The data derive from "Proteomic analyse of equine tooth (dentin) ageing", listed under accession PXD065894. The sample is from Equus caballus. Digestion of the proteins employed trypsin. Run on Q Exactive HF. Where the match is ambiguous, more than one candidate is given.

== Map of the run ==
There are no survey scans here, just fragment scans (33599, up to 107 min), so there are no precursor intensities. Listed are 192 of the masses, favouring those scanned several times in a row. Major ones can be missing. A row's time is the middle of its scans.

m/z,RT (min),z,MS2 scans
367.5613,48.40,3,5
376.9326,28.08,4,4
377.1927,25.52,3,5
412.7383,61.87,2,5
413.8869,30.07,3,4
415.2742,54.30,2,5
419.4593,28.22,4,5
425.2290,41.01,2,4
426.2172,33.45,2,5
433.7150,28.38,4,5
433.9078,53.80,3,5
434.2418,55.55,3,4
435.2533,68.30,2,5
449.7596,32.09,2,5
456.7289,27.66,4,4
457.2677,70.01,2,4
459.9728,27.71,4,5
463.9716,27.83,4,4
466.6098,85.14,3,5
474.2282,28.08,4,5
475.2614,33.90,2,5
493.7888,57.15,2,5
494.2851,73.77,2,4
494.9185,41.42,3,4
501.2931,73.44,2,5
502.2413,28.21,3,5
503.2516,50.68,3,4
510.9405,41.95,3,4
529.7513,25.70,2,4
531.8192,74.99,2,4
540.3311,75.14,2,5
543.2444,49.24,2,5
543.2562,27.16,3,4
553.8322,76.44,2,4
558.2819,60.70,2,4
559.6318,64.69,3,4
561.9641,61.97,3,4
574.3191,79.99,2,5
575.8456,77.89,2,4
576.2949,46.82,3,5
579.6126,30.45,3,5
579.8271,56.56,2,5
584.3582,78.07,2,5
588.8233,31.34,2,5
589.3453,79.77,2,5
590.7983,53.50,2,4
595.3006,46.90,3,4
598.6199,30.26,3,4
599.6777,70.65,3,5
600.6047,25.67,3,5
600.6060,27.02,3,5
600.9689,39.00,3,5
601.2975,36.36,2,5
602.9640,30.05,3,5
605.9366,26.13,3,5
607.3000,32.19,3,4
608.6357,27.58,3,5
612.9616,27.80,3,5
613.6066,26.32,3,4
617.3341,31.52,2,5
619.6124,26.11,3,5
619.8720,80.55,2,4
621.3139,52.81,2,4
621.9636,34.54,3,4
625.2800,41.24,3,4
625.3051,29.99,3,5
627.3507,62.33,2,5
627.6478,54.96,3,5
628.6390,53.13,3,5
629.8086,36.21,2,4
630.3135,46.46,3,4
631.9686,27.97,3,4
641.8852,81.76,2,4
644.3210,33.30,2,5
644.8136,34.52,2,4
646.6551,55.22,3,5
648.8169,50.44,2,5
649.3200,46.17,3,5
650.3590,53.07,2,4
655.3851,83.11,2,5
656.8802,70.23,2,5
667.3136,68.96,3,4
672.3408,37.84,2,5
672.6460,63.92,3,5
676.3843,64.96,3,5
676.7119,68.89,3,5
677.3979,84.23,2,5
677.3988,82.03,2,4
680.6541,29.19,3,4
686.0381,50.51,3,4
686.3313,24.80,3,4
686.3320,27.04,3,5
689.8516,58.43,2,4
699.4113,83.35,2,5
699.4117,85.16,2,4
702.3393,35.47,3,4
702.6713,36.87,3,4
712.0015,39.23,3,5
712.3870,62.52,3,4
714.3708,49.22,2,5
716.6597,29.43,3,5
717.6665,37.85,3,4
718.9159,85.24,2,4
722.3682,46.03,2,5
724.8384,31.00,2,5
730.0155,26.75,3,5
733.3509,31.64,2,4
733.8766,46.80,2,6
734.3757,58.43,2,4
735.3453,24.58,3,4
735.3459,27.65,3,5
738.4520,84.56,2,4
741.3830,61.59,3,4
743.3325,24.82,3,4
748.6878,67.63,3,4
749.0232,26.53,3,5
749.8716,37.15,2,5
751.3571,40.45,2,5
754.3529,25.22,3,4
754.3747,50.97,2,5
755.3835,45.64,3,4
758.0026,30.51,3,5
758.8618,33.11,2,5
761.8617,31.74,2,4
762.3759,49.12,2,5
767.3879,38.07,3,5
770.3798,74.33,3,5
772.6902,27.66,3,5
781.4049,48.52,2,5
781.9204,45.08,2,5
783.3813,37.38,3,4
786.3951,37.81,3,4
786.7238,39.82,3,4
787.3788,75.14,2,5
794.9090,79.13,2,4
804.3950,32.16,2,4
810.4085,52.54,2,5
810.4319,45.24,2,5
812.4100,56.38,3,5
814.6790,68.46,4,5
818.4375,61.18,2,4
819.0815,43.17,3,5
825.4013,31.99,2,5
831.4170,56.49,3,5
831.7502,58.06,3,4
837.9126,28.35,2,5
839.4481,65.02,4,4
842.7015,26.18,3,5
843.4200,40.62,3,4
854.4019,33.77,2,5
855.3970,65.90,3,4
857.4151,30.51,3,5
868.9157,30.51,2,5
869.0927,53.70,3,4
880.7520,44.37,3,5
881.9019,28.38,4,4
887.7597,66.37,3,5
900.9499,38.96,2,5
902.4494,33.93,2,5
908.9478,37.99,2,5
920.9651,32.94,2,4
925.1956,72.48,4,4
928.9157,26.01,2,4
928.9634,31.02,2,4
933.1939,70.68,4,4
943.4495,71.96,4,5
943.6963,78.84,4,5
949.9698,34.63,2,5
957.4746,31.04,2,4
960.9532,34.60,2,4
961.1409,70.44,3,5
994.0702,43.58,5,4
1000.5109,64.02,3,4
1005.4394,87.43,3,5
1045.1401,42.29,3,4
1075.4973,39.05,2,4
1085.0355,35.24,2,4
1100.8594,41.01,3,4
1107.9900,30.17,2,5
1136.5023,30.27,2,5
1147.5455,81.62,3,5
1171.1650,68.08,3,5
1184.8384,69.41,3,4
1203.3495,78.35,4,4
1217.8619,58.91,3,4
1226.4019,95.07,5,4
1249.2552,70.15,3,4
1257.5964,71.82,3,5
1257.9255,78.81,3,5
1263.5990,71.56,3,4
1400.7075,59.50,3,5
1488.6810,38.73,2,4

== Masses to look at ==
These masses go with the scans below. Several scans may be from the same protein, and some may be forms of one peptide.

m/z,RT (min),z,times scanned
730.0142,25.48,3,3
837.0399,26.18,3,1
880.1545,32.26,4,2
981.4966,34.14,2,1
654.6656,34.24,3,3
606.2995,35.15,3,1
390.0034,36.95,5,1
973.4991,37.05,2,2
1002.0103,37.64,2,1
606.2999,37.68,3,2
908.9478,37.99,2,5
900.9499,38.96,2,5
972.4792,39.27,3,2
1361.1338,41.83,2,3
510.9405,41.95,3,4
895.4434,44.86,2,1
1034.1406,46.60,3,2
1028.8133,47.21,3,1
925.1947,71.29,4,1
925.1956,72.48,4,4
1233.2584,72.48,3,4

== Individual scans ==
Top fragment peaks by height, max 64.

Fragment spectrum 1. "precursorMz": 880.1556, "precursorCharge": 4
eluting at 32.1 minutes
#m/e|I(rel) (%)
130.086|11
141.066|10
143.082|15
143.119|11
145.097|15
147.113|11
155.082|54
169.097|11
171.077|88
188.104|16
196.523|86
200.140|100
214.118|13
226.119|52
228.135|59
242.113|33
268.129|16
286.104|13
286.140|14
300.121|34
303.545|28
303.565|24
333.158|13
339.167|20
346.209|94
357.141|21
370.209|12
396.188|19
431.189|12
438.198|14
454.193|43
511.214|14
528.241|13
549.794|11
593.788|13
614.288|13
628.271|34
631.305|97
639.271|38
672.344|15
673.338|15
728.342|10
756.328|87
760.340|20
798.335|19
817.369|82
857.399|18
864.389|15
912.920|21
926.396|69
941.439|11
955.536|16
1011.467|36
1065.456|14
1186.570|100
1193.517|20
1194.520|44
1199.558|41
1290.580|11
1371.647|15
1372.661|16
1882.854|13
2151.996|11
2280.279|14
Annotated peaks: y_1 at 147.113 | y_4 at 346.209 | y_7 at 631.305 | y_8 at 760.340 | y_9 at 817.369 | y_13 at 1186.570 | y_13++ at 593.788 | y_15 at 1371.647 | y_19++ at 864.389 | y_20++ at 912.920 | y_21++ at 941.439 | b_3 at 242.113 | b_8 at 756.328 | b_10 at 926.396 | b_13 at 1193.517 | b_14 at 1290.580 | y_1-NH3 at 130.086 | y_2-H2O at 200.140 | b_24-NH3++ at 1065.456 | a_3 at 214.118 | internal-GPA at 226.119 | internal-P[Oxidation]GP at 268.129 | internal-P[Oxidation]GD at 286.104 | internal-GEP[Oxidation] at 300.121 | internal-GFAG at 333.158 | internal-P[Oxidation]GPA at 339.167 | internal-AP[Oxidation]GD at 357.141 | internal-P[Oxidation]GAK at 370.209 | internal-P[Oxidation]GPAG at 396.188 | internal-P[Oxidation]GPP[Oxidation]G at 438.198 | internal-PP[Oxidation]GAD at 454.193 | internal-PP[Oxidation]GADG at 511.214 | internal-P[Oxidation]GDRGE at 628.271 | y_15 M+1 at 1372.661
Peptide: GAP[Oxidation]GDRGEP[Oxidation]GPP[Oxidation]GPAGFAGPP[Oxidation]GADGQP[Oxidation]GAKGEP[Oxidation]GDAGAK
Assignment confidence: 35%

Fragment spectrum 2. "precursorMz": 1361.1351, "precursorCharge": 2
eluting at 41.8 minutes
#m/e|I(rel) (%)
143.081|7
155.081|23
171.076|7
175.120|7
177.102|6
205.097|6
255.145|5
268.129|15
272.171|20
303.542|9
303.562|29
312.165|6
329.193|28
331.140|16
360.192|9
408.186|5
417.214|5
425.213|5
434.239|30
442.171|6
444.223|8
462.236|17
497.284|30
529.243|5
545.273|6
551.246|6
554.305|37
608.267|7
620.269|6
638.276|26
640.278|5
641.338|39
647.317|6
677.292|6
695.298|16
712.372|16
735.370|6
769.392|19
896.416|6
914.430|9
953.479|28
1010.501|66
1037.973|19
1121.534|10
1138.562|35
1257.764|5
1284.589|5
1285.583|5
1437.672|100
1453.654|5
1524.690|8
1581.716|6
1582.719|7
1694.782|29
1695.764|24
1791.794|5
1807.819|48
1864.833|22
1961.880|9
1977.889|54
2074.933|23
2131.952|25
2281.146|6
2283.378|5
Annotated peaks: y_1 at 175.120 | y_2 at 272.171 | y_3 at 329.193 | y_5 at 497.284 | y_6 at 554.305 | y_7 at 641.338 | y_8 at 712.372 | y_9 at 769.392 | y_11 at 953.479 | y_12 at 1010.501 | y_13 at 1138.562 | y_16 at 1437.672 | y_17 at 1524.690 | y_18 at 1581.716 | y_19 at 1694.782 | y_20 at 1807.819 | y_21 at 1864.833 | y_22 at 1977.889 | y_23 at 2074.933 | y_23++ at 1037.973 | y_24 at 2131.952 | b_2 at 205.097 | b_5 at 462.236 | b_7 at 647.317 | b_10 at 914.430 | b_14 at 1284.589 | y_2-NH3 at 255.145 | y_3-NH3 at 312.165 | y_13-NH3 at 1121.534 | b_4-H2O at 331.140 | b_5-H2O at 444.223 | b_10-H2O at 896.416 | a_2 at 177.102 | a_5 at 434.239 | internal-P[Oxidation]G-CO at 143.081 | internal-GP at 155.081 | internal-P[Oxidation]G at 171.076 | internal-GPP[Oxidation] at 268.129 | internal-PP[Oxidation]GP[Oxidation]P[Oxidation]G at 551.246 | b_14 M+1 at 1285.583 | y_18 M+1 at 1582.719
Peptide: GFSGLQGPP[Oxidation]GP[Oxidation]P[Oxidation]GSP[Oxidation]GEQGPSGASGPAGPR
Assignment confidence: 75%

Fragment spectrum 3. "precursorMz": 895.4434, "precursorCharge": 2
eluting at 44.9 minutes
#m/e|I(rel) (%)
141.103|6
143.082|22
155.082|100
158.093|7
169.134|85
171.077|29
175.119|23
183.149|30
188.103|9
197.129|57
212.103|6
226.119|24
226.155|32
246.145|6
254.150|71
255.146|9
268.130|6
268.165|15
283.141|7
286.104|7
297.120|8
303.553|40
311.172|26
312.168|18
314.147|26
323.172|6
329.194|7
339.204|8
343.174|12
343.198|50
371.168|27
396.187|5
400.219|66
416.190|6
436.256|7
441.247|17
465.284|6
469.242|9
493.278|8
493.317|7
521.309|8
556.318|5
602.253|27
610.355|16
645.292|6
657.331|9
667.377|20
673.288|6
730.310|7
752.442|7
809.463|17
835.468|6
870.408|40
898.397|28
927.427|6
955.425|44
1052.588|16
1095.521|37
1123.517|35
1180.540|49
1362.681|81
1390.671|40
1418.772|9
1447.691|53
Annotated peaks: y_3 at 246.145 | y_4 at 343.198 | y_5 at 400.219 | y_7 at 610.355 | y_8 at 667.377 | y_10 at 835.468 | b_4 at 416.190 | b_6 at 602.253 | b_7 at 673.288 | b_8 at 730.310 | b_10 at 898.397 | b_11 at 955.425 | b_13 at 1123.517 | b_14 at 1180.540 | b_16 at 1390.671 | b_17 at 1447.691 | a_7 at 645.292 | a_10 at 870.408 | a_11 at 927.427 | a_13 at 1095.521 | a_16 at 1362.681 | internal-AGP at 226.119 | internal-GPV at 254.150 | internal-GPI at 268.165 | internal-GPAG at 283.141 | internal-GPVG at 311.172 | internal-PAGP at 323.172 | internal-AGPI at 339.204 | internal-RGE at 343.174 | internal-PAGPI at 436.256 | internal-PAGPIG at 493.278 | internal-PIGPVG at 521.309
Peptide: SGDRGEAGPAGPAGPIGPVGA
Assignment confidence: 99%

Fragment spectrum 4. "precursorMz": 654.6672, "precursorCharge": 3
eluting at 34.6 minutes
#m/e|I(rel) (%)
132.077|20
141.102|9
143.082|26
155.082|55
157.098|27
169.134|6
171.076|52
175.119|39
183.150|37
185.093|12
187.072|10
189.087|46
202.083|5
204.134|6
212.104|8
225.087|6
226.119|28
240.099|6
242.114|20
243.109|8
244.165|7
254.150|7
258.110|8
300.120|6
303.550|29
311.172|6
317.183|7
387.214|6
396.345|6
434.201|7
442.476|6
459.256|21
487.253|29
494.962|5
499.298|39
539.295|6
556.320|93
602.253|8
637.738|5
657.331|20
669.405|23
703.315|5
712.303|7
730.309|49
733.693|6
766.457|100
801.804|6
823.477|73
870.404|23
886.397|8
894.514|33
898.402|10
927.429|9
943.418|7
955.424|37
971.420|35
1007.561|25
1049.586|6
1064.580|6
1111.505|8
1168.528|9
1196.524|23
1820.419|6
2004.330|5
Against scan 3, this peptide measures about 172.11 Da heavier. Recurring here: scan 3's b_6, b_8, b_10 and b_11. Moved by the same mass: scan 3's y_10 to 1007.561 (y_11 here).
Annotated peaks: y_1 at 175.119 | y_5 at 499.298 | y_6 at 556.320 | y_7 at 669.405 | y_8 at 766.457 | y_9 at 823.477 | y_10 at 894.514 | y_11 at 1007.561 | y_12 at 1064.580 | b_6 at 602.253 | b_8 at 730.309 | b_10 at 898.402 | b_11 at 955.424 | b_14 at 1196.524 | y_6-NH3 at 539.295 | b_8-H2O at 712.303 | a_10 at 870.404 | a_11 at 927.429 | a_14 at 1168.528 | internal-GP[Oxidation]-CO at 143.082 | internal-GP at 155.082 | internal-VG at 157.098 | internal-GP[Oxidation] at 171.076 | internal-P[Oxidation]A at 185.093 | internal-GE at 187.072 | internal-AGP at 226.119 | internal-GEA-H2O at 240.099 | internal-AGP[Oxidation] at 242.114 | internal-GPV at 254.150 | internal-GEA at 258.110 | internal-GPVG at 311.172
Peptide: SGDRGEAGPAGP[Oxidation]AGPIGPVGAR
Assignment confidence: 90%

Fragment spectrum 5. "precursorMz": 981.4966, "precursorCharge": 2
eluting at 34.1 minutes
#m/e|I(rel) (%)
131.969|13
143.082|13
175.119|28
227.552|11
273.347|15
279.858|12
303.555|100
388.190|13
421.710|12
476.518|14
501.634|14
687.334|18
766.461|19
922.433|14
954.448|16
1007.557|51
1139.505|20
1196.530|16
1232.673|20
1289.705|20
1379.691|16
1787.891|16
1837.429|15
Annotated peaks: y_1 at 175.119 | y_8 at 766.461 | y_11 at 1007.557 | y_14 at 1232.673 | y_15 at 1289.705 | b_13 at 1139.505 | b_14 at 1196.530 | b_21 at 1787.891
Peptide: SGDRGEAGPAGP[Oxidation]AGPIGPVGAR
Assignment confidence: 35%

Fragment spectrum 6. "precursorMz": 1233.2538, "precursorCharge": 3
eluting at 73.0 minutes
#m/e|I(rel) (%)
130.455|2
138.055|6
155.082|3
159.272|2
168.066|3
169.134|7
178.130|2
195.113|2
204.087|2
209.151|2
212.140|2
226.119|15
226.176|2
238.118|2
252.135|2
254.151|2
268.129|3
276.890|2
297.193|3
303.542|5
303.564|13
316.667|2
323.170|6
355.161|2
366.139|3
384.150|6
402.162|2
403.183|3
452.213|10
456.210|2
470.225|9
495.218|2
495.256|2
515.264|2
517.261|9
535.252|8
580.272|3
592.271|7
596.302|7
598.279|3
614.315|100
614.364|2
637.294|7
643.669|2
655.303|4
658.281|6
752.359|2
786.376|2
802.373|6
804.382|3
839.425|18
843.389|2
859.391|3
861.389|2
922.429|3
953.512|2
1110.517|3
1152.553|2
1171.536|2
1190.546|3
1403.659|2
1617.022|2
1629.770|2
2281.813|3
Annotated peaks: y_4 at 517.261 | y_5 at 614.315 | y_7 at 839.425 | b_5 at 402.162 | b_7 at 598.279 | b_8 at 655.303 | b_9 at 752.359 | b_11 at 922.429 | y_5-H2O at 596.302 | b_5-H2O at 384.150 | b_7-H2O at 580.272 | b_8-H2O at 637.294 | b_14-H2O at 1171.536 | internal-GP at 155.082 | internal-PP at 195.113 | internal-PQ at 226.119 | internal-GPP at 252.135 | internal-GPV at 254.151 | internal-GPP[Oxidation] at 268.129 | internal-PQP at 323.170 | internal-PP[Oxidation]GPP[Oxidation]G at 535.252
Peptide: TGDAGPVGPP[Oxidation]GPP[Oxidation]GPP[Oxidation]GPPGPPSGGFDFSFLPQPP[Oxidation]QEK
Assignment confidence: 15%
Next best: TGDAGPVGPP[Oxidation]GPP[Oxidation]GPPGPP[Oxidation]GPPSGGFDFSFLPQPP[Oxidation]QEK, 15%
The peaks do not settle the modification site.

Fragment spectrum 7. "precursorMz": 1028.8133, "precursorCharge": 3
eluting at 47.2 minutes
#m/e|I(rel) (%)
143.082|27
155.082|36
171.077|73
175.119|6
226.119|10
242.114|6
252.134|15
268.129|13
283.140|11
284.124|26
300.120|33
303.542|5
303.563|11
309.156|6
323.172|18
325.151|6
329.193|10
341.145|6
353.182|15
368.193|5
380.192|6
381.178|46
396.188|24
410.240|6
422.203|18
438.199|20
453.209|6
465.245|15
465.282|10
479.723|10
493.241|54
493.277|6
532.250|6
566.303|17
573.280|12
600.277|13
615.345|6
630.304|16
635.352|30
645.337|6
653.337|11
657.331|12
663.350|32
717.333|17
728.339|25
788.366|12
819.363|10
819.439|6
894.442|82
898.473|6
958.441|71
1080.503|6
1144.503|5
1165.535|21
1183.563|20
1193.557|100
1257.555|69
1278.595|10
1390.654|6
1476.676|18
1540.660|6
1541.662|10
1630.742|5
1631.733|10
Annotated peaks: y_1 at 175.119 | y_3 at 329.193 | y_5 at 573.280 | y_6 at 630.304 | y_7 at 717.333 | y_8 at 788.366 | y_10 at 958.441 | y_10++ at 479.723 | y_12 at 1144.503 | y_13 at 1257.555 | y_16 at 1540.660 | y_17++ at 819.363 | b_8 at 663.350 | b_15 at 1390.654 | y_6-CH4SO at 566.303 | y_7-CH4SO at 653.337 | y_10-CH4SO at 894.442 | y_12-CH4SO at 1080.503 | y_13-CH4SO at 1193.557 | y_16-CH4SO at 1476.676 | y_18-CH4SO at 1630.742 | b_4-H2O at 323.172 | b_8-H2O at 645.337 | a_8 at 635.352 | internal-PGA at 226.119 | internal-GAP[Oxidation] at 242.114 | internal-GPP at 252.134 | internal-P[Oxidation]GP at 268.129 | internal-GPQ at 283.140 | internal-PGE at 284.124 | internal-GEP[Oxidation] at 300.120 | internal-GPPG at 309.156 | internal-QGPP at 380.192 | internal-PPGE at 381.178 | internal-P[Oxidation]GPQ at 396.188 | internal-P[Oxidation]GPPG at 422.203 | internal-P[Oxidation]GPQG at 453.209 | internal-P[Oxidation]GPPGA at 493.241 | internal-P[Oxidation]GPQGF at 600.277 | y_16 M+1 at 1541.662 | y_18-CH4SO M+1 at 1631.733
Peptide: GLP[Oxidation]GPPGAP[Oxidation]GPQGFQGPPGEP[Oxidation]GEP[Oxidation]GASGPM[Oxidation]GPR
Assignment confidence: 35%
Next best: GLPGPP[Oxidation]GAP[Oxidation]GPQGFQGPPGEP[Oxidation]GEP[Oxidation]GASGPM[Oxidation]GPR, 5%
The peaks do not settle the modification site.

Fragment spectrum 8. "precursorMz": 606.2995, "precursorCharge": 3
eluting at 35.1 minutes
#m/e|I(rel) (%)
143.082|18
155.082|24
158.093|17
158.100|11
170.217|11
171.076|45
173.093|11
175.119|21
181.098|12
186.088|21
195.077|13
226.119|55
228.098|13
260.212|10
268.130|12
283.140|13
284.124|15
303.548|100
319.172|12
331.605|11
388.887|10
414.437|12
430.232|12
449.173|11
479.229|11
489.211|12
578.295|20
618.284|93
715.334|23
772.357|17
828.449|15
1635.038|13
Annotated peaks: y_1 at 175.119 | y_3 at 319.172 | y_6 at 618.284 | y_7 at 715.334 | y_8 at 772.357 | b_2 at 155.082 | b_3 at 268.130 | b_7 at 578.295 | y_1-NH3 at 158.093 | internal-AGP at 226.119 | internal-GP[Oxidation]P[Oxidation] at 284.124
Peptide: GPP[Oxidation]GPVGP[Oxidation]P[Oxidation]GLAGPP[Oxidation]GESGR
Assignment confidence: 30%

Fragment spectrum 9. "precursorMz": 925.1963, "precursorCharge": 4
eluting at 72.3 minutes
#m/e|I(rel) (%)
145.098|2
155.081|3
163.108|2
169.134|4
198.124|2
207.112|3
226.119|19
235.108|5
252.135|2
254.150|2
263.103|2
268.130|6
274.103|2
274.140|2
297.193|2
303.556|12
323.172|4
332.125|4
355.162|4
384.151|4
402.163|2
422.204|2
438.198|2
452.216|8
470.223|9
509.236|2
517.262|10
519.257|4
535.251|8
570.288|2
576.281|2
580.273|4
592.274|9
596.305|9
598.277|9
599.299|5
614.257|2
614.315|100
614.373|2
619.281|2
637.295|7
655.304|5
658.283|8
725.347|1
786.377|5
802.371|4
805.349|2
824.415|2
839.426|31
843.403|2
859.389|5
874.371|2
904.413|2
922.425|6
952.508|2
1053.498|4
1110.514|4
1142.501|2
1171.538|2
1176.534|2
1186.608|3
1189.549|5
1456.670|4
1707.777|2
Annotated peaks: y_4 at 517.262 | y_5 at 614.315 | y_7 at 839.426 | y_8 at 952.508 | y_10 at 1186.608 | b_3 at 274.103 | b_5 at 402.163 | b_7 at 598.277 | b_8 at 655.304 | b_11 at 922.425 | b_14 at 1189.549 | b_17 at 1456.670 | y_5-H2O at 596.305 | y_6-NH3 at 725.347 | b_5-H2O at 384.151 | b_7-H2O at 580.273 | b_8-H2O at 637.295 | b_11-H2O at 904.413 | b_14-H2O at 1171.538 | a_7 at 570.288 | internal-GP at 155.081 | internal-PQ-CO at 198.124 | internal-FS-CO at 207.112 | internal-PQ at 226.119 | internal-FS at 235.108 | internal-PGP at 252.135 | internal-GPV at 254.150 | internal-FD at 263.103 | internal-GPP[Oxidation] at 268.130 | internal-PQP at 323.172 | internal-PGPP[Oxidation]G at 422.204 | internal-P[Oxidation]GP[Oxidation]PG at 438.198 | internal-PGPP[Oxidation]GP at 519.257 | internal-PP[Oxidation]GP[Oxidation]PG at 535.251
Peptide: TGDAGPVGPP[Oxidation]GP[Oxidation]PGPP[Oxidation]GPPGPPSGGFDFSFLPQPP[Oxidation]QEK
Assignment confidence: 20%
Next best: TGDAGPVGP[Oxidation]PGPP[Oxidation]GPP[Oxidation]GPPGPPSGGFDFSFLPQPP[Oxidation]QEK, 20%
The peaks do not settle the modification site.

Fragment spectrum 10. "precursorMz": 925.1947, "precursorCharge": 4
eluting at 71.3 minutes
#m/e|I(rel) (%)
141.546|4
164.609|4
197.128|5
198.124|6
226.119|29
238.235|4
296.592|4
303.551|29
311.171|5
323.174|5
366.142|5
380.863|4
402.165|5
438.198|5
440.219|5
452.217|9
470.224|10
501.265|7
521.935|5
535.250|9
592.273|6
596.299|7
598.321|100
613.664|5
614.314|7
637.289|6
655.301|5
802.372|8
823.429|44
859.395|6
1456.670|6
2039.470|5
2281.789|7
Annotated peaks: y_4 at 501.265 | y_5 at 598.321 | y_7 at 823.429 | b_5 at 402.165 | b_8 at 655.301 | b_17 at 1456.670 | b_8-H2O at 637.289 | internal-PV at 197.128 | internal-PQ-CO at 198.124 | internal-PQ at 226.119 | internal-GPVG at 311.171 | internal-PQP at 323.174 | internal-P[Oxidation]GP[Oxidation]PG at 438.198 | internal-PPQE at 452.217 | internal-P[Oxidation]GP[Oxidation]PGP at 535.250
Peptide: TGDAGPVGP[Oxidation]P[Oxidation]GP[Oxidation]PGPPGPP[Oxidation]GPPSGGFDFSFLPQPPQEK
Assignment confidence: 5%
Next best: TGDAGPVGPP[Oxidation]GP[Oxidation]P[Oxidation]GPPGP[Oxidation]PGPPSGGFDFSFLPQPPQEK, 5%; TGDAGPVGP[Oxidation]P[Oxidation]GPP[Oxidation]GPPGP[Oxidation]PGPPSGGFDFSFLPQPPQEK, 5%; TGDAGPVGPP[Oxidation]GP[Oxidation]PGPP[Oxidation]GP[Oxidation]PGPPSGGFDFSFLPQPPQEK, 5%
The peaks do not settle the modification site.

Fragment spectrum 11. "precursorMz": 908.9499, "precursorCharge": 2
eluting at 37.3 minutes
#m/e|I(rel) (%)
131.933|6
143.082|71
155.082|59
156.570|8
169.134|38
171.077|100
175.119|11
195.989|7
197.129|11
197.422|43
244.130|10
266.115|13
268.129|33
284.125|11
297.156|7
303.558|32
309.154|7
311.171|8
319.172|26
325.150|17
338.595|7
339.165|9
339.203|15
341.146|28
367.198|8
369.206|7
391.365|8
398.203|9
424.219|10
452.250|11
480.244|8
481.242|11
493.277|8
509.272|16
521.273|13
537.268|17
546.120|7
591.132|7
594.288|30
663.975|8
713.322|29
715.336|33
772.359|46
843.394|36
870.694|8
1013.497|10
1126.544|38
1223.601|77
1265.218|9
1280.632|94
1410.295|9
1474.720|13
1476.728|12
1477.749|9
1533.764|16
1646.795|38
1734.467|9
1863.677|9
Annotated peaks: y_1 at 175.119 | y_3 at 319.172 | y_7 at 715.336 | y_8 at 772.359 | y_9 at 843.394 | y_11 at 1013.497 | y_12 at 1126.544 | y_13 at 1223.601 | y_14 at 1280.632 | y_16 at 1476.728 | y_17 at 1533.764 | y_18 at 1646.795 | b_2 at 171.077 | b_3 at 284.125 | b_4 at 341.146 | b_6 at 537.268 | b_7 at 594.288 | b_3-H2O at 266.115 | a_2 at 143.082 | a_6 at 509.272 | internal-GP at 155.082 | internal-PV-CO at 169.134 | internal-PV at 197.129 | internal-P[Oxidation]GP at 268.129 | internal-GPVG at 311.171 | internal-GPP[Oxidation]G at 325.150 | internal-AGPP[Oxidation] at 339.165 | internal-LAGP at 339.203 | internal-P[Oxidation]GPV at 367.198 | internal-P[Oxidation]GPVG at 424.219 | internal-PP[Oxidation]GLA at 452.250 | internal-P[Oxidation]P[Oxidation]GPV at 480.244 | internal-P[Oxidation]GPVGP at 521.273
Peptide: GP[Oxidation]P[Oxidation]GPVGPP[Oxidation]GLAGPP[Oxidation]GESGR
Assignment confidence: 70%

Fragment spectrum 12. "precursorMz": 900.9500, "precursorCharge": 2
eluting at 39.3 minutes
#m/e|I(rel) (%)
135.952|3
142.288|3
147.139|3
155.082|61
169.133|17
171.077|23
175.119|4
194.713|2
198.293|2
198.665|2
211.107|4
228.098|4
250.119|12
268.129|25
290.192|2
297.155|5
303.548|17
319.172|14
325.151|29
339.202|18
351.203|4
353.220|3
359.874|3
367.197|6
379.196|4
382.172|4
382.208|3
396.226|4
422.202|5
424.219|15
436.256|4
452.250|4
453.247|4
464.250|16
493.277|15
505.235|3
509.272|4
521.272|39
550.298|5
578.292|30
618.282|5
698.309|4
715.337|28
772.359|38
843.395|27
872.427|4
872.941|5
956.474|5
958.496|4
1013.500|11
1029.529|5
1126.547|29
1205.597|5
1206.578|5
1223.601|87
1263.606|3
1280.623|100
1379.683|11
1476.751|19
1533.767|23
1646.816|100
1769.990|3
Annotated peaks: y_1 at 175.119 | y_3 at 319.172 | y_5 at 505.235 | y_6 at 618.282 | y_7 at 715.337 | y_8 at 772.359 | y_9 at 843.395 | y_10 at 956.474 | y_11 at 1013.500 | y_12 at 1126.547 | y_13 at 1223.601 | y_14 at 1280.623 | y_15 at 1379.683 | y_16 at 1476.751 | y_17 at 1533.767 | y_18 at 1646.816 | b_2 at 155.082 | b_3 at 268.129 | b_4 at 325.151 | b_5 at 422.202 | b_6 at 521.272 | b_7 at 578.292 | b_11 at 958.496 | b_12 at 1029.529 | y_7-NH3 at 698.309 | y_13-H2O at 1205.597 | y_13-NH3 at 1206.578 | y_14-NH3 at 1263.606 | b_3-H2O at 250.119 | a_4 at 297.155 | a_6 at 493.277 | a_7 at 550.298 | internal-P[Oxidation]G at 171.077 | internal-PP[Oxidation] at 211.107 | internal-LAGP at 339.202 | internal-PVGP at 351.203 | internal-P[Oxidation]GPV at 367.197 | internal-P[Oxidation]GPVG at 424.219 | internal-PP[Oxidation]GLA at 452.250 | internal-PP[Oxidation]GPV at 464.250 | internal-PP[Oxidation]GLAG at 509.272
Peptide: GPP[Oxidation]GPVGPP[Oxidation]GLAGPP[Oxidation]GESGR
Assignment confidence: 90%

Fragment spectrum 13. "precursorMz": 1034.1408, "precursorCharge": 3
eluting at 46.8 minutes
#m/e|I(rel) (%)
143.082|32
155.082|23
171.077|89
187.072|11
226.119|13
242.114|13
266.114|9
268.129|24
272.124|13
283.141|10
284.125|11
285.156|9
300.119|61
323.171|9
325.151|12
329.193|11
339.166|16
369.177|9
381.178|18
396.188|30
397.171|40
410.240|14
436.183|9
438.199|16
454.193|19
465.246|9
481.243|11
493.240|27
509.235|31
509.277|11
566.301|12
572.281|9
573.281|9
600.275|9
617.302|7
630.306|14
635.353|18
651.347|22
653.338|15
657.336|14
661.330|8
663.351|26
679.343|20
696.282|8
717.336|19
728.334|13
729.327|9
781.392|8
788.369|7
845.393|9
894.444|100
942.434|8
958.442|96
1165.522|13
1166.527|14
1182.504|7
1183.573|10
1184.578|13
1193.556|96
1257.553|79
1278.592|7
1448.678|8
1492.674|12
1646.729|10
Annotated peaks: y_3 at 329.193 | y_5 at 573.281 | y_6 at 630.306 | y_7 at 717.336 | y_8 at 788.369 | y_9 at 845.393 | y_10 at 958.442 | y_13 at 1257.553 | b_8 at 679.343 | b_4-H2O at 323.171 | b_8-H2O at 661.330 | a_8 at 651.347 | internal-P[Oxidation]GA at 242.114 | internal-PGE-H2O at 266.114 | internal-P[Oxidation]GP at 268.129 | internal-GPQ at 283.141 | internal-PGE at 284.125 | internal-GEP[Oxidation] at 300.119 | internal-GPP[Oxidation]G at 325.151 | internal-PP[Oxidation]GA at 339.166 | internal-P[Oxidation]GPP[Oxidation] at 381.178 | internal-P[Oxidation]GPQ at 396.188 | internal-PGEP[Oxidation] at 397.171 | internal-P[Oxidation]GPP[Oxidation]G at 438.199 | internal-PGEP[Oxidation]G at 454.193 | internal-P[Oxidation]GPP[Oxidation]GA at 509.235 | internal-P[Oxidation]GPQGF at 600.275
Peptide: GLP[Oxidation]GPP[Oxidation]GAP[Oxidation]GPQGFQGPPGEP[Oxidation]GEP[Oxidation]GASGP[Oxidation]MGPR
Assignment confidence: 25%
Next best: GLP[Oxidation]GPP[Oxidation]GAPGPQGFQGPP[Oxidation]GEP[Oxidation]GEP[Oxidation]GASGP[Oxidation]MGPR, 10%
The peaks do not settle the modification site.

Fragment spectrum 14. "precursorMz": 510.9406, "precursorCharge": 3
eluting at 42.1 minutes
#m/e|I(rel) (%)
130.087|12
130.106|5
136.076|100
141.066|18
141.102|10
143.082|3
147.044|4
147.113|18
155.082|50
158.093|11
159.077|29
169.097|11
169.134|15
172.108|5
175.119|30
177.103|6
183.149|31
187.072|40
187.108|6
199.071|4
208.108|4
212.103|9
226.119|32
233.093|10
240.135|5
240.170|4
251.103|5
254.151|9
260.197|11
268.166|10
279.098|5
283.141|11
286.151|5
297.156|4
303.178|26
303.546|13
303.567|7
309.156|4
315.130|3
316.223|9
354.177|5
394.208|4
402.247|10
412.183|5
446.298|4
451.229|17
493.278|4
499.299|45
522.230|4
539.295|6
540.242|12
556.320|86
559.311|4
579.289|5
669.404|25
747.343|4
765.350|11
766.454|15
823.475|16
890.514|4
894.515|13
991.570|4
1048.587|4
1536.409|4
Compared with scan 4, this peptide measures about 431.18 Da lighter. The peaks in common include that scan's y_1, y_5, y_6, y_7, y_8, y_9 and y_10. Shifted by that mass: scan 4's b_14 to 765.350 (b_10 here).
Annotated peaks: y_1 at 175.119 | y_3 at 303.178 | y_4 at 402.247 | y_5 at 499.299 | y_6 at 556.320 | y_7 at 669.404 | y_8 at 766.454 | y_9 at 823.475 | y_10 at 894.515 | y_11 at 991.570 | y_12 at 1048.587 | b_2 at 187.072 | b_4 at 315.130 | b_5 at 412.183 | b_7 at 540.242 | b_10 at 765.350 | y_1-NH3 at 158.093 | y_3-NH3 at 286.151 | y_6-NH3 at 539.295 | b_7-H2O at 522.230 | b_10-H2O at 747.343 | a_2 at 159.077 | internal-PA-CO at 141.102 | internal-GP at 155.082 | internal-PA at 169.097 | internal-AGP at 226.119 | internal-GPV at 254.151 | internal-GPI at 268.166 | internal-GPAG at 283.141 | internal-AGPA at 297.156 | internal-PAGPA at 394.208 | internal-PAGPAG at 451.229 | internal-PAGPIG at 493.278
Peptide: GEAGPAGPAGPIGPVGAR
Assignment confidence: 99%

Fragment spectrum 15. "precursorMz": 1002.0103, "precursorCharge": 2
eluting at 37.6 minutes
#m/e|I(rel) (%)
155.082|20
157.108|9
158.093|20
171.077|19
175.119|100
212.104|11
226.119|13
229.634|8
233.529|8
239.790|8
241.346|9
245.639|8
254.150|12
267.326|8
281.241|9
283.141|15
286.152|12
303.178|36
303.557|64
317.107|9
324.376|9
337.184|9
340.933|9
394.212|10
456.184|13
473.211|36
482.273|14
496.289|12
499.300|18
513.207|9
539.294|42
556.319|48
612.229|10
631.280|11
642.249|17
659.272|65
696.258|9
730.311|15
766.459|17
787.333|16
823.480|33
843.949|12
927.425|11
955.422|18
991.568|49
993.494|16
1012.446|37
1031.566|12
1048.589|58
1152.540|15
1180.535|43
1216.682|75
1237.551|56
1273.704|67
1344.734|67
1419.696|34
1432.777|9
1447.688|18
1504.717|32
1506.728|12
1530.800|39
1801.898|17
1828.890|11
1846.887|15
Compared with scan 4, this peptide measures about 41.03 Da heavier. Recurring here: scan 4's y_1, y_5, y_6, y_8 and y_9. Moved by the same mass: that scan's b_14 to 1237.551, y_11 to 1048.589 (y_12 here).
Annotated peaks: y_1 at 175.119 | y_3 at 303.178 | y_5 at 499.300 | y_6 at 556.319 | y_8 at 766.459 | y_9 at 823.480 | y_11 at 991.568 | y_11++ at 496.289 | y_12 at 1048.589 | y_14 at 1216.682 | y_15 at 1273.704 | y_16 at 1344.734 | y_18 at 1530.800 | y_19++ at 843.949 | b_3 at 317.107 | b_4 at 473.211 | b_6 at 659.272 | b_7 at 730.311 | b_8 at 787.333 | b_10 at 955.422 | b_11 at 1012.446 | b_13 at 1180.535 | b_14 at 1237.551 | b_16 at 1447.688 | b_17 at 1504.717 | b_21 at 1828.890 | y_1-H2O at 157.108 | y_1-NH3 at 158.093 | y_3-NH3 at 286.152 | y_5-NH3 at 482.273 | y_6-NH3 at 539.294 | y_12-NH3 at 1031.566 | b_4-NH3 at 456.184 | b_5-NH3 at 513.207 | b_6-NH3 at 642.249 | a_6 at 631.280 | a_10 at 927.425 | a_13 at 1152.540 | a_16 at 1419.696 | p-NH3++ at 993.494 | internal-GP at 155.082 | internal-AGP at 226.119 | internal-GPV at 254.150 | internal-GPAG at 283.141
Peptide: [Carbamidomethyl]-SGDRGEAGPAGPAGPIGPVGAR
Assignment confidence: 75%

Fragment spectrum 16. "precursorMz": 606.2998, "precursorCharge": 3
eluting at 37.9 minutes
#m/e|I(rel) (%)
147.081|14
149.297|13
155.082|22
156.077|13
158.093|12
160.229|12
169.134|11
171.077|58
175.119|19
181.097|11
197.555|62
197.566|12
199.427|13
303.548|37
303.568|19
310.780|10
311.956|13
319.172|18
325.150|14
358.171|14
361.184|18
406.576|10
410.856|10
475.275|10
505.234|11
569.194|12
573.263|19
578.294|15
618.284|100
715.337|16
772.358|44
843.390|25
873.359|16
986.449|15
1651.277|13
Against scan 12, the neutral mass is about 15.99 Da heavier. Shared peaks include scan 12's b_7, y_1, y_3, y_5, y_6, y_7, y_8 and y_9.
Annotated peaks: y_1 at 175.119 | y_3 at 319.172 | y_5 at 505.234 | y_6 at 618.284 | y_7 at 715.337 | y_7++ at 358.171 | y_8 at 772.358 | y_9 at 843.390 | b_2 at 155.082 | b_4 at 325.150 | b_7 at 578.294 | y_1-NH3 at 158.093 | internal-P[Oxidation]G at 171.077
Peptide: GPP[Oxidation]GPVGP[Oxidation]P[Oxidation]GLAGPP[Oxidation]GESGR
Assignment confidence: 65%

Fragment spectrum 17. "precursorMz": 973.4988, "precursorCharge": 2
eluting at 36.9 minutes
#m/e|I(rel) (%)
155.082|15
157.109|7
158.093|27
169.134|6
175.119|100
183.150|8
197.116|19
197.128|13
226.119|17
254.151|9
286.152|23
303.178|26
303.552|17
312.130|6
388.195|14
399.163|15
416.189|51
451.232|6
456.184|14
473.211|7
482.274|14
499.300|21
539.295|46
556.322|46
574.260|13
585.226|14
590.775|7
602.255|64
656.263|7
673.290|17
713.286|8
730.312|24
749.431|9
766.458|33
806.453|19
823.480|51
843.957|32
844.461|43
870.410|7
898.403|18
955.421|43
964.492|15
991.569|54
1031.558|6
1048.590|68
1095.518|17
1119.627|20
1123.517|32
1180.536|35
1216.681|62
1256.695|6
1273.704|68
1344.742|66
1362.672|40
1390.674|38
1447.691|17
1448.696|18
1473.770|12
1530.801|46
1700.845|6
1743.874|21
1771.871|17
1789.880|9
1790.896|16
Against scan 4, the neutral mass is about 16.00 Da lighter. Recurring here: that scan's b_8, b_10, b_11, y_1, y_5, y_6, y_8 and y_9. Shifted by that mass: scan 4's b_14 to 1180.536, y_11 to 991.569, y_12 to 1048.590.
Annotated peaks: y_1 at 175.119 | y_3 at 303.178 | y_5 at 499.300 | y_6 at 556.322 | y_8 at 766.458 | y_9 at 823.480 | y_11 at 991.569 | y_12 at 1048.590 | y_13 at 1119.627 | y_14 at 1216.681 | y_15 at 1273.704 | y_16 at 1344.742 | y_17 at 1473.770 | y_18 at 1530.801 | y_19++ at 843.957 | b_4 at 416.189 | b_5 at 473.211 | b_6 at 602.255 | b_7 at 673.290 | b_8 at 730.312 | b_10 at 898.403 | b_11 at 955.421 | b_13 at 1123.517 | b_14 at 1180.536 | b_14++ at 590.775 | b_16 at 1390.674 | b_17 at 1447.691 | b_20 at 1700.845 | b_21 at 1771.871 | y_1-H2O at 157.109 | y_1-NH3 at 158.093 | y_3-NH3 at 286.152 | y_5-NH3 at 482.274 | y_6-NH3 at 539.295 | y_8-NH3 at 749.431 | y_9-NH3 at 806.453 | y_12-NH3 at 1031.558 | b_4-NH3 at 399.163 | b_5-NH3 at 456.184 | b_6-NH3 at 585.226 | b_7-NH3 at 656.263 | b_8-NH3 at 713.286 | a_4 at 388.195 | a_6 at 574.260 | a_10 at 870.410 | a_13 at 1095.518 | a_16 at 1362.672 | a_21 at 1743.874 | p-H2O++ at 964.492 | internal-GP at 155.082 | internal-PV-CO at 169.134 | internal-PV at 197.128 | internal-AGP at 226.119 | internal-GPV at 254.151 | internal-PAGPAG at 451.232 | y_19++ M+1 at 844.461 | b_17 M+1 at 1448.696
Peptide: SGDRGEAGPAGPAGPIGPVGAR
Assignment confidence: 99%

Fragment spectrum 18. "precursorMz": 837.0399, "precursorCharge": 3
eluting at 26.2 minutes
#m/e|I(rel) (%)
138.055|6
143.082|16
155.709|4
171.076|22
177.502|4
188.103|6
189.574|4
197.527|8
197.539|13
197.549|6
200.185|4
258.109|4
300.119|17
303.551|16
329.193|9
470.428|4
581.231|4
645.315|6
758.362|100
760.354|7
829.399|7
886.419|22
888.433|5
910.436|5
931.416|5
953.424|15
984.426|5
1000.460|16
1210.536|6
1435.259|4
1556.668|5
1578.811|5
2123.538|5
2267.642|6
Annotated peaks: y_3 at 329.193 | y_6 at 645.315 | y_7 at 758.362 | y_8 at 829.399 | y_9 at 886.419 | y_10 at 1000.460 | y_16 at 1556.668 | b_11 at 953.424 | b_14 at 1210.536 | internal-GP[Oxidation]-CO at 143.082 | internal-GP[Oxidation] at 171.076 | internal-P[Oxidation]GS at 258.109 | internal-GEP[Oxidation] at 300.119
Peptide: GDAGPAGP[Oxidation]KGEP[Oxidation]GSP[Oxidation]GENGAP[Oxidation]GQMGPR
Assignment confidence: 20%
Next best: GDAGP[Oxidation]AGPKGEP[Oxidation]GSP[Oxidation]GENGAP[Oxidation]GQMGPR, 15%
The peaks do not settle the modification site.

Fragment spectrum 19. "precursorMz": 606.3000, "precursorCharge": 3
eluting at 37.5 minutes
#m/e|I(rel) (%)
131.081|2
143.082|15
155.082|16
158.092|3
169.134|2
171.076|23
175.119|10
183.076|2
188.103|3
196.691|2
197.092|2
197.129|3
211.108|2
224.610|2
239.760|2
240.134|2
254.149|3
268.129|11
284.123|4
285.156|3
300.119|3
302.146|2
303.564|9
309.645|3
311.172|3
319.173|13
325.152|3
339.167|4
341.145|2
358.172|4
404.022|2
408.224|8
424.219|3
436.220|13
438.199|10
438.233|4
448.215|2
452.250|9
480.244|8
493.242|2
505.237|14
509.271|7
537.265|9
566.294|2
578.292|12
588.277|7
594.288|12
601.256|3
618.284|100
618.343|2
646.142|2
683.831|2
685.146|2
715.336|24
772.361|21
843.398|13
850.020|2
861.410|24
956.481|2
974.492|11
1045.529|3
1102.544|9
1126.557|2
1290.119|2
Annotated peaks: y_1 at 175.119 | y_3 at 319.173 | y_4 at 448.215 | y_4++ at 224.610 | y_5 at 505.237 | y_6 at 618.284 | y_6++ at 309.645 | y_7 at 715.336 | y_7++ at 358.172 | y_8 at 772.361 | y_9 at 843.398 | y_10 at 956.481 | y_12 at 1126.557 | b_2 at 171.076 | b_3 at 284.123 | b_4 at 341.145 | b_5 at 438.199 | b_6 at 537.265 | b_7 at 594.288 | b_10 at 861.410 | b_11 at 974.492 | b_12 at 1045.529 | b_13 at 1102.544 | y_1-NH3 at 158.092 | y_3-NH3 at 302.146 | y_6-NH3 at 601.256 | a_2 at 143.082 | a_6 at 509.271 | a_7 at 566.294 | internal-GP at 155.082 | internal-PV-CO at 169.134 | internal-PV at 197.129 | internal-PP[Oxidation] at 211.108 | internal-GPV at 254.149 | internal-P[Oxidation]GP at 268.129 | internal-P[Oxidation]GE at 300.119 | internal-GPVG at 311.172 | internal-GPP[Oxidation]G at 325.152 | internal-AGPP[Oxidation] at 339.167 | internal-P[Oxidation]GPVG at 424.219 | internal-PP[Oxidation]GLA at 452.250 | internal-P[Oxidation]P[Oxidation]GPV at 480.244
Peptide: GP[Oxidation]P[Oxidation]GPVGPP[Oxidation]GLAGPP[Oxidation]GESGR
Assignment confidence: 35%
Next best: GPP[Oxidation]GP[Oxidation]VGPP[Oxidation]GLAGPP[Oxidation]GESGR, 35%
The peaks do not settle the modification site.

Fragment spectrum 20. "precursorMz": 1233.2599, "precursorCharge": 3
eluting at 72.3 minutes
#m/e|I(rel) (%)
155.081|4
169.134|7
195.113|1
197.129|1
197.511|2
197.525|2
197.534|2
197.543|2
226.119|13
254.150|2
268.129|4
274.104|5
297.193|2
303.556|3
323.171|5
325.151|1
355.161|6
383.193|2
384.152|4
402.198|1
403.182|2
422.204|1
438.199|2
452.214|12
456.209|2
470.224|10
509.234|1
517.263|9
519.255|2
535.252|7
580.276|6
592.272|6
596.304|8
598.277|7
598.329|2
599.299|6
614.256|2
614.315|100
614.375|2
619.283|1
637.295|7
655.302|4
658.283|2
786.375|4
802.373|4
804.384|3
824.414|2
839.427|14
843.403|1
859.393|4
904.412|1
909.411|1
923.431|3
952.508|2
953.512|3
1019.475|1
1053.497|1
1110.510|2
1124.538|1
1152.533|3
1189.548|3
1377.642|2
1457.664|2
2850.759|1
Annotated peaks: y_4 at 517.263 | y_5 at 614.315 | y_7 at 839.427 | y_8 at 952.508 | b_3 at 274.104 | b_7 at 598.277 | b_8 at 655.302 | b_12 at 1019.475 | b_14 at 1189.548 | y_5-H2O at 596.304 | b_5-H2O at 384.152 | b_7-H2O at 580.276 | b_8-H2O at 637.295 | b_11-H2O at 904.412 | internal-GP at 155.081 | internal-PV-CO at 169.134 | internal-PP at 195.113 | internal-PV at 197.129 | internal-PQ at 226.119 | internal-GPV at 254.150 | internal-GPP[Oxidation] at 268.129 | internal-PQP at 323.171 | internal-GPP[Oxidation]G at 325.151 | internal-P[Oxidation]GPP[Oxidation]G at 438.199 | internal-P[Oxidation]PGPPG at 519.255 | internal-PP[Oxidation]GPP[Oxidation]G at 535.252
Peptide: TGDAGPVGPP[Oxidation]GPP[Oxidation]GP[Oxidation]PGPPGPPSGGFDFSFLPQPP[Oxidation]QEK
Assignment confidence: 10%
Next best: TGDAGPVGP[Oxidation]PGPP[Oxidation]GPP[Oxidation]GPPGPPSGGFDFSFLPQPP[Oxidation]QEK, 10%; TGDAGPVGP[Oxidation]PGPP[Oxidation]GPPGPP[Oxidation]GPPSGGFDFSFLPQPP[Oxidation]QEK, 10%
The peaks do not settle the modification site.

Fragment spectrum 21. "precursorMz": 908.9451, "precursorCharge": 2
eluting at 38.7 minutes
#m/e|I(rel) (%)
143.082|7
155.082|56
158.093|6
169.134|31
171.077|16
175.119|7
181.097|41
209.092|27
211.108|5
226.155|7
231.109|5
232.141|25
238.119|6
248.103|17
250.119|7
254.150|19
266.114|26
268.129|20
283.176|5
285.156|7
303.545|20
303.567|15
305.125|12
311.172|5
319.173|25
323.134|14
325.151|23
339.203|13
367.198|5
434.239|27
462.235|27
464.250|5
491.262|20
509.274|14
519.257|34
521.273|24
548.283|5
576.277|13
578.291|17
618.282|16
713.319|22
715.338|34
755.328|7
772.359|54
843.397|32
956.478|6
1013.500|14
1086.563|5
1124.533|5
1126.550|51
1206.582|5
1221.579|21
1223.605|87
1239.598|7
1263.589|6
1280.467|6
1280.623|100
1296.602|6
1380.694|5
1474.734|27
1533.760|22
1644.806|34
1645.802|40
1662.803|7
Against scan 12, this peptide measures about 15.99 Da heavier. Recurring here: that scan's y_7, y_8, y_9, y_10, y_11, y_12, y_13 and y_14. Moved by the same mass: scan 12's y_18 to 1662.803.
Annotated peaks: y_1 at 175.119 | y_2 at 232.141 | y_3 at 319.173 | y_6 at 618.282 | y_7 at 715.338 | y_8 at 772.359 | y_9 at 843.397 | y_10 at 956.478 | y_11 at 1013.500 | y_12 at 1126.550 | y_13 at 1223.605 | y_14 at 1280.623 | y_18 at 1662.803 | b_2 at 155.082 | b_3 at 268.129 | b_4 at 325.151 | y_1-NH3 at 158.093 | y_8-NH3 at 755.328 | y_13-NH3 at 1206.582 | y_14-NH3 at 1263.589 | y_16-H2O at 1474.734 | y_18-H2O at 1644.806 | b_3-H2O at 250.119 | b_6-H2O at 519.257 | b_7-H2O at 576.277 | internal-P[Oxidation]G-CO at 143.082 | internal-P[Oxidation]G at 171.077 | internal-PP[Oxidation] at 211.108 | internal-VGP at 254.150 | internal-LAGP at 339.203 | internal-P[Oxidation]VGP at 367.198 | internal-PP[Oxidation]GLAG at 509.274 | y_18-H2O M+1 at 1645.802
Peptide: GPP[Oxidation]GP[Oxidation]VGPP[Oxidation]GLAGPP[Oxidation]GESGR
Assignment confidence: 70%

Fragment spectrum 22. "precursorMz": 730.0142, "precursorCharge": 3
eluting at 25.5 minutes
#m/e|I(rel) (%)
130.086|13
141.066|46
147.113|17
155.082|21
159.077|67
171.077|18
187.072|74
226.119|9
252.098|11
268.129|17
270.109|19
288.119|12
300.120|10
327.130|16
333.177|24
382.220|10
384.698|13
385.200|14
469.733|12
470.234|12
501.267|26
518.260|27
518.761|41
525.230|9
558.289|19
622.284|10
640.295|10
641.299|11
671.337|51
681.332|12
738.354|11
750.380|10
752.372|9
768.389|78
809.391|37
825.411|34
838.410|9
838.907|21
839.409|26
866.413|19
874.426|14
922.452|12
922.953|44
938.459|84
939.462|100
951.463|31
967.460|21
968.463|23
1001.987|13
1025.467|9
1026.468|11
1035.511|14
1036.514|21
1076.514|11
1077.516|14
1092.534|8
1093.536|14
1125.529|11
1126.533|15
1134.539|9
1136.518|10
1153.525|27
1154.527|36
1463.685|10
Annotated peaks: y_1 at 147.113 | y_3 at 333.177 | y_5 at 501.267 | y_6 at 558.289 | y_7 at 671.337 | y_8 at 768.389 | y_8++ at 384.698 | y_9 at 825.411 | y_10 at 938.459 | y_10++ at 469.733 | y_11 at 1035.511 | y_11++ at 518.260 | y_12 at 1092.534 | y_18++ at 838.410 | y_20++ at 922.452 | b_2 at 187.072 | b_3 at 288.119 | b_9 at 839.409 | b_11 at 1025.467 | b_13 at 1153.525 | y_1-NH3 at 130.086 | y_8-H2O at 750.380 | b_3-H2O at 270.109 | b_4-H2O at 327.130 | a_2 at 159.077 | a_13 at 1125.529 | internal-GP at 155.082 | internal-P[Oxidation]G at 171.077 | internal-GPA at 226.119 | internal-GPP[Oxidation] at 268.129 | internal-P[Oxidation]GE at 300.120 | internal-PAGR at 382.220 | internal-P[Oxidation]GEAGP at 525.230 | y_10++ M+1 at 470.234 | y_10 M+1 at 939.462 | b_11 M+1 at 1026.468 | a_13 M+1 at 1126.533 | b_13 M+1 at 1154.527
Peptide: GETGPAGRP[Oxidation]GEAGPP[Oxidation]GPP[Oxidation]GPAGEK
Assignment confidence: 70%

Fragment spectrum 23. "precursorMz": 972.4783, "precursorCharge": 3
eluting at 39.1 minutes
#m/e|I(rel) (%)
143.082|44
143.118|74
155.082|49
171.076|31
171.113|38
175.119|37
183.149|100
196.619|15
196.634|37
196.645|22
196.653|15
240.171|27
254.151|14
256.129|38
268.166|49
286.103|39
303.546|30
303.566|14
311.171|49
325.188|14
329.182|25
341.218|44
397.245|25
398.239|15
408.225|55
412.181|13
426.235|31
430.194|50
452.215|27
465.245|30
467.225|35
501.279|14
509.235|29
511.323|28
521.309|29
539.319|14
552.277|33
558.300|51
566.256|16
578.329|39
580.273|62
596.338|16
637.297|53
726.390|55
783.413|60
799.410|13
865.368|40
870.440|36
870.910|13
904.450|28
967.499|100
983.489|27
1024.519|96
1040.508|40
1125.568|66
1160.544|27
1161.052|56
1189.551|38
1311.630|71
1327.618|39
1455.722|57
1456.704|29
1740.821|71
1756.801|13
Annotated peaks: y_1 at 175.119 | y_5 at 501.279 | y_6 at 558.300 | y_8 at 726.390 | y_9 at 783.413 | y_10 at 870.440 | y_11 at 983.489 | y_12 at 1040.508 | y_15 at 1327.618 | y_16 at 1455.722 | y_19 at 1740.821 | y_19++ at 870.910 | y_26++ at 1160.544 | b_2 at 171.113 | b_4 at 329.182 | b_5 at 426.235 | b_6 at 539.319 | b_7 at 596.338 | b_3-H2O at 254.151 | b_4-H2O at 311.171 | b_5-H2O at 408.225 | b_6-H2O at 521.309 | b_7-H2O at 578.329 | a_2 at 143.118 | a_5 at 398.239 | a_6 at 511.323 | internal-TGP at 256.129 | internal-GPI at 268.166 | internal-P[Oxidation]GD at 286.103 | internal-GPIG at 325.188 | internal-DKGE at 430.194 | internal-P[Oxidation]P[Oxidation]GPA at 452.215 | internal-P[Oxidation]GPAGA at 467.225 | internal-P[Oxidation]P[Oxidation]GPAG at 509.235 | y_26++ M+1 at 1161.052
Peptide: GLTGPIGP[Oxidation]P[Oxidation]GPAGAP[Oxidation]GDKGETGP[Oxidation]SGPAGPTGAR
Assignment confidence: 30%
Next best: GLTGPIGPP[Oxidation]GP[Oxidation]AGAP[Oxidation]GDKGETGP[Oxidation]SGPAGPTGAR, 30%; GLTGPIGP[Oxidation]P[Oxidation]GP[Oxidation]AGAP[Oxidation]GDKGETGPSGPAGPTGAR, 5%
The peaks do not settle the modification site.

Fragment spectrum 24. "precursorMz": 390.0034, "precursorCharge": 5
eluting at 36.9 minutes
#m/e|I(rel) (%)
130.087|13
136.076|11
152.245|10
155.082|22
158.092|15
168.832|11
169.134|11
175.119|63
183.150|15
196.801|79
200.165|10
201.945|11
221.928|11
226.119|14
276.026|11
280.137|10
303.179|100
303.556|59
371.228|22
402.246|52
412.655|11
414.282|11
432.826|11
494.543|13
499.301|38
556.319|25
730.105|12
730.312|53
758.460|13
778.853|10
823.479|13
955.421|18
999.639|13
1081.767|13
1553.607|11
Same neutral mass as scan 17, at another charge and at about the same time. Shared peaks include scan 17's b_8, b_11, y_1, y_3, y_5, y_6 and y_9.
Annotated peaks: y_1 at 175.119 | y_3 at 303.179 | y_4 at 402.246 | y_5 at 499.301 | y_6 at 556.319 | y_9 at 823.479 | b_8 at 730.312 | b_11 at 955.421 | y_1-NH3 at 158.092 | internal-GP at 155.082 | internal-AGP at 226.119
Peptide: SGDRGEAGPAGPAGPIGPVGAR
Assignment confidence: 90%

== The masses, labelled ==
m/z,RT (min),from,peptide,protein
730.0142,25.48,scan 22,GETGPAGRP[Oxidation]GEAGPP[Oxidation]GPP[Oxidation]GPAGEK (uncertain),"COL1A1, if the peptide is right"
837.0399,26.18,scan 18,GDAGPAGP[Oxidation]KGEP[Oxidation]GSP[Oxidation]GENGAP[Oxidation]GQMGPR (only a guess),"COL1A1, if the peptide is right"
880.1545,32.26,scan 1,GAP[Oxidation]GDRGEP[Oxidation]GPP[Oxidation]GPAGFAGPP[Oxidation]GADGQP[Oxidation]GAKGEP[Oxidation]GDAGAK (only a guess),"COL1A1, if the peptide is right"
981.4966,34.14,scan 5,SGDRGEAGPAGP[Oxidation]AGPIGPVGAR (only a guess),"COL1A1, if the peptide is right"
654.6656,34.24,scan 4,SGDRGEAGPAGP[Oxidation]AGPIGPVGAR,COL1A1
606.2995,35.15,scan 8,GPP[Oxidation]GPVGP[Oxidation]P[Oxidation]GLAGPP[Oxidation]GESGR (only a guess),"COL1A1, if the peptide is right"
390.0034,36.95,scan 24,SGDRGEAGPAGPAGPIGPVGAR,COL1A1
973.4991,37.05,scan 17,SGDRGEAGPAGPAGPIGPVGAR,COL1A1
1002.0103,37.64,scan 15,[Carbamidomethyl]-SGDRGEAGPAGPAGPIGPVGAR (uncertain),"COL1A1, if the peptide is right"
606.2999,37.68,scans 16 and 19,GPP[Oxidation]GPVGP[Oxidation]P[Oxidation]GLAGPP[Oxidation]GESGR (uncertain),"COL1A1, if the peptide is right"
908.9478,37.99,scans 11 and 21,GPP[Oxidation]GP[Oxidation]VGPP[Oxidation]GLAGPP[Oxidation]GESGR (uncertain),"COL1A1, if the peptide is right"
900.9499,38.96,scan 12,GPP[Oxidation]GPVGPP[Oxidation]GLAGPP[Oxidation]GESGR,COL1A1
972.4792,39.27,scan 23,GLTGPIGP[Oxidation]P[Oxidation]GPAGAP[Oxidation]GDKGETGP[Oxidation]SGPAGPTGAR (only a guess),"COL1A1, if the peptide is right"
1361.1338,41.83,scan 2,GFSGLQGPP[Oxidation]GP[Oxidation]P[Oxidation]GSP[Oxidation]GEQGPSGASGPAGPR (uncertain),"COL1A1, if the peptide is right"
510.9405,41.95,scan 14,GEAGPAGPAGPIGPVGAR,COL1A1
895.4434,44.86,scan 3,SGDRGEAGPAGPAGPIGPVGA,COL1A1
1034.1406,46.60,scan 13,GLP[Oxidation]GPP[Oxidation]GAP[Oxidation]GPQGFQGPPGEP[Oxidation]GEP[Oxidation]GASGP[Oxidation]MGPR (only a guess),"COL1A1, if the peptide is right"
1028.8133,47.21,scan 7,GLP[Oxidation]GPPGAP[Oxidation]GPQGFQGPPGEP[Oxidation]GEP[Oxidation]GASGPM[Oxidation]GPR (only a guess),"COL1A1, if the peptide is right"
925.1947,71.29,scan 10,TGDAGPVGP[Oxidation]P[Oxidation]GP[Oxidation]PGPPGPP[Oxidation]GPPSGGFDFSFLPQPPQEK (only a guess),"COL1A1, if the peptide is right"
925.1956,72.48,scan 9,TGDAGPVGPP[Oxidation]GP[Oxidation]PGPP[Oxidation]GPPGPPSGGFDFSFLPQPP[Oxidation]QEK (only a guess),"COL1A1, if the peptide is right"
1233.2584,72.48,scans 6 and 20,TGDAGPVGPP[Oxidation]GPP[Oxidation]GPP[Oxidation]GPPGPPSGGFDFSFLPQPP[Oxidation]QEK (only a guess),"COL1A1, if the peptide is right"

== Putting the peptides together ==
- Scans 3, 4, 12, 14, 17 and 24: 4 peptides of Collagen type I alpha 1 chain (COL1A1, A0A9L0RB71). These scans cover residues 986-1005 and 1054-1075 of its 1455 residues. Scans 1, 2, 5, 6, 7, 8, 9, 10, 11, 13, 15, 16, 18, 19, 20, 21, 22 and 23 may belong here too.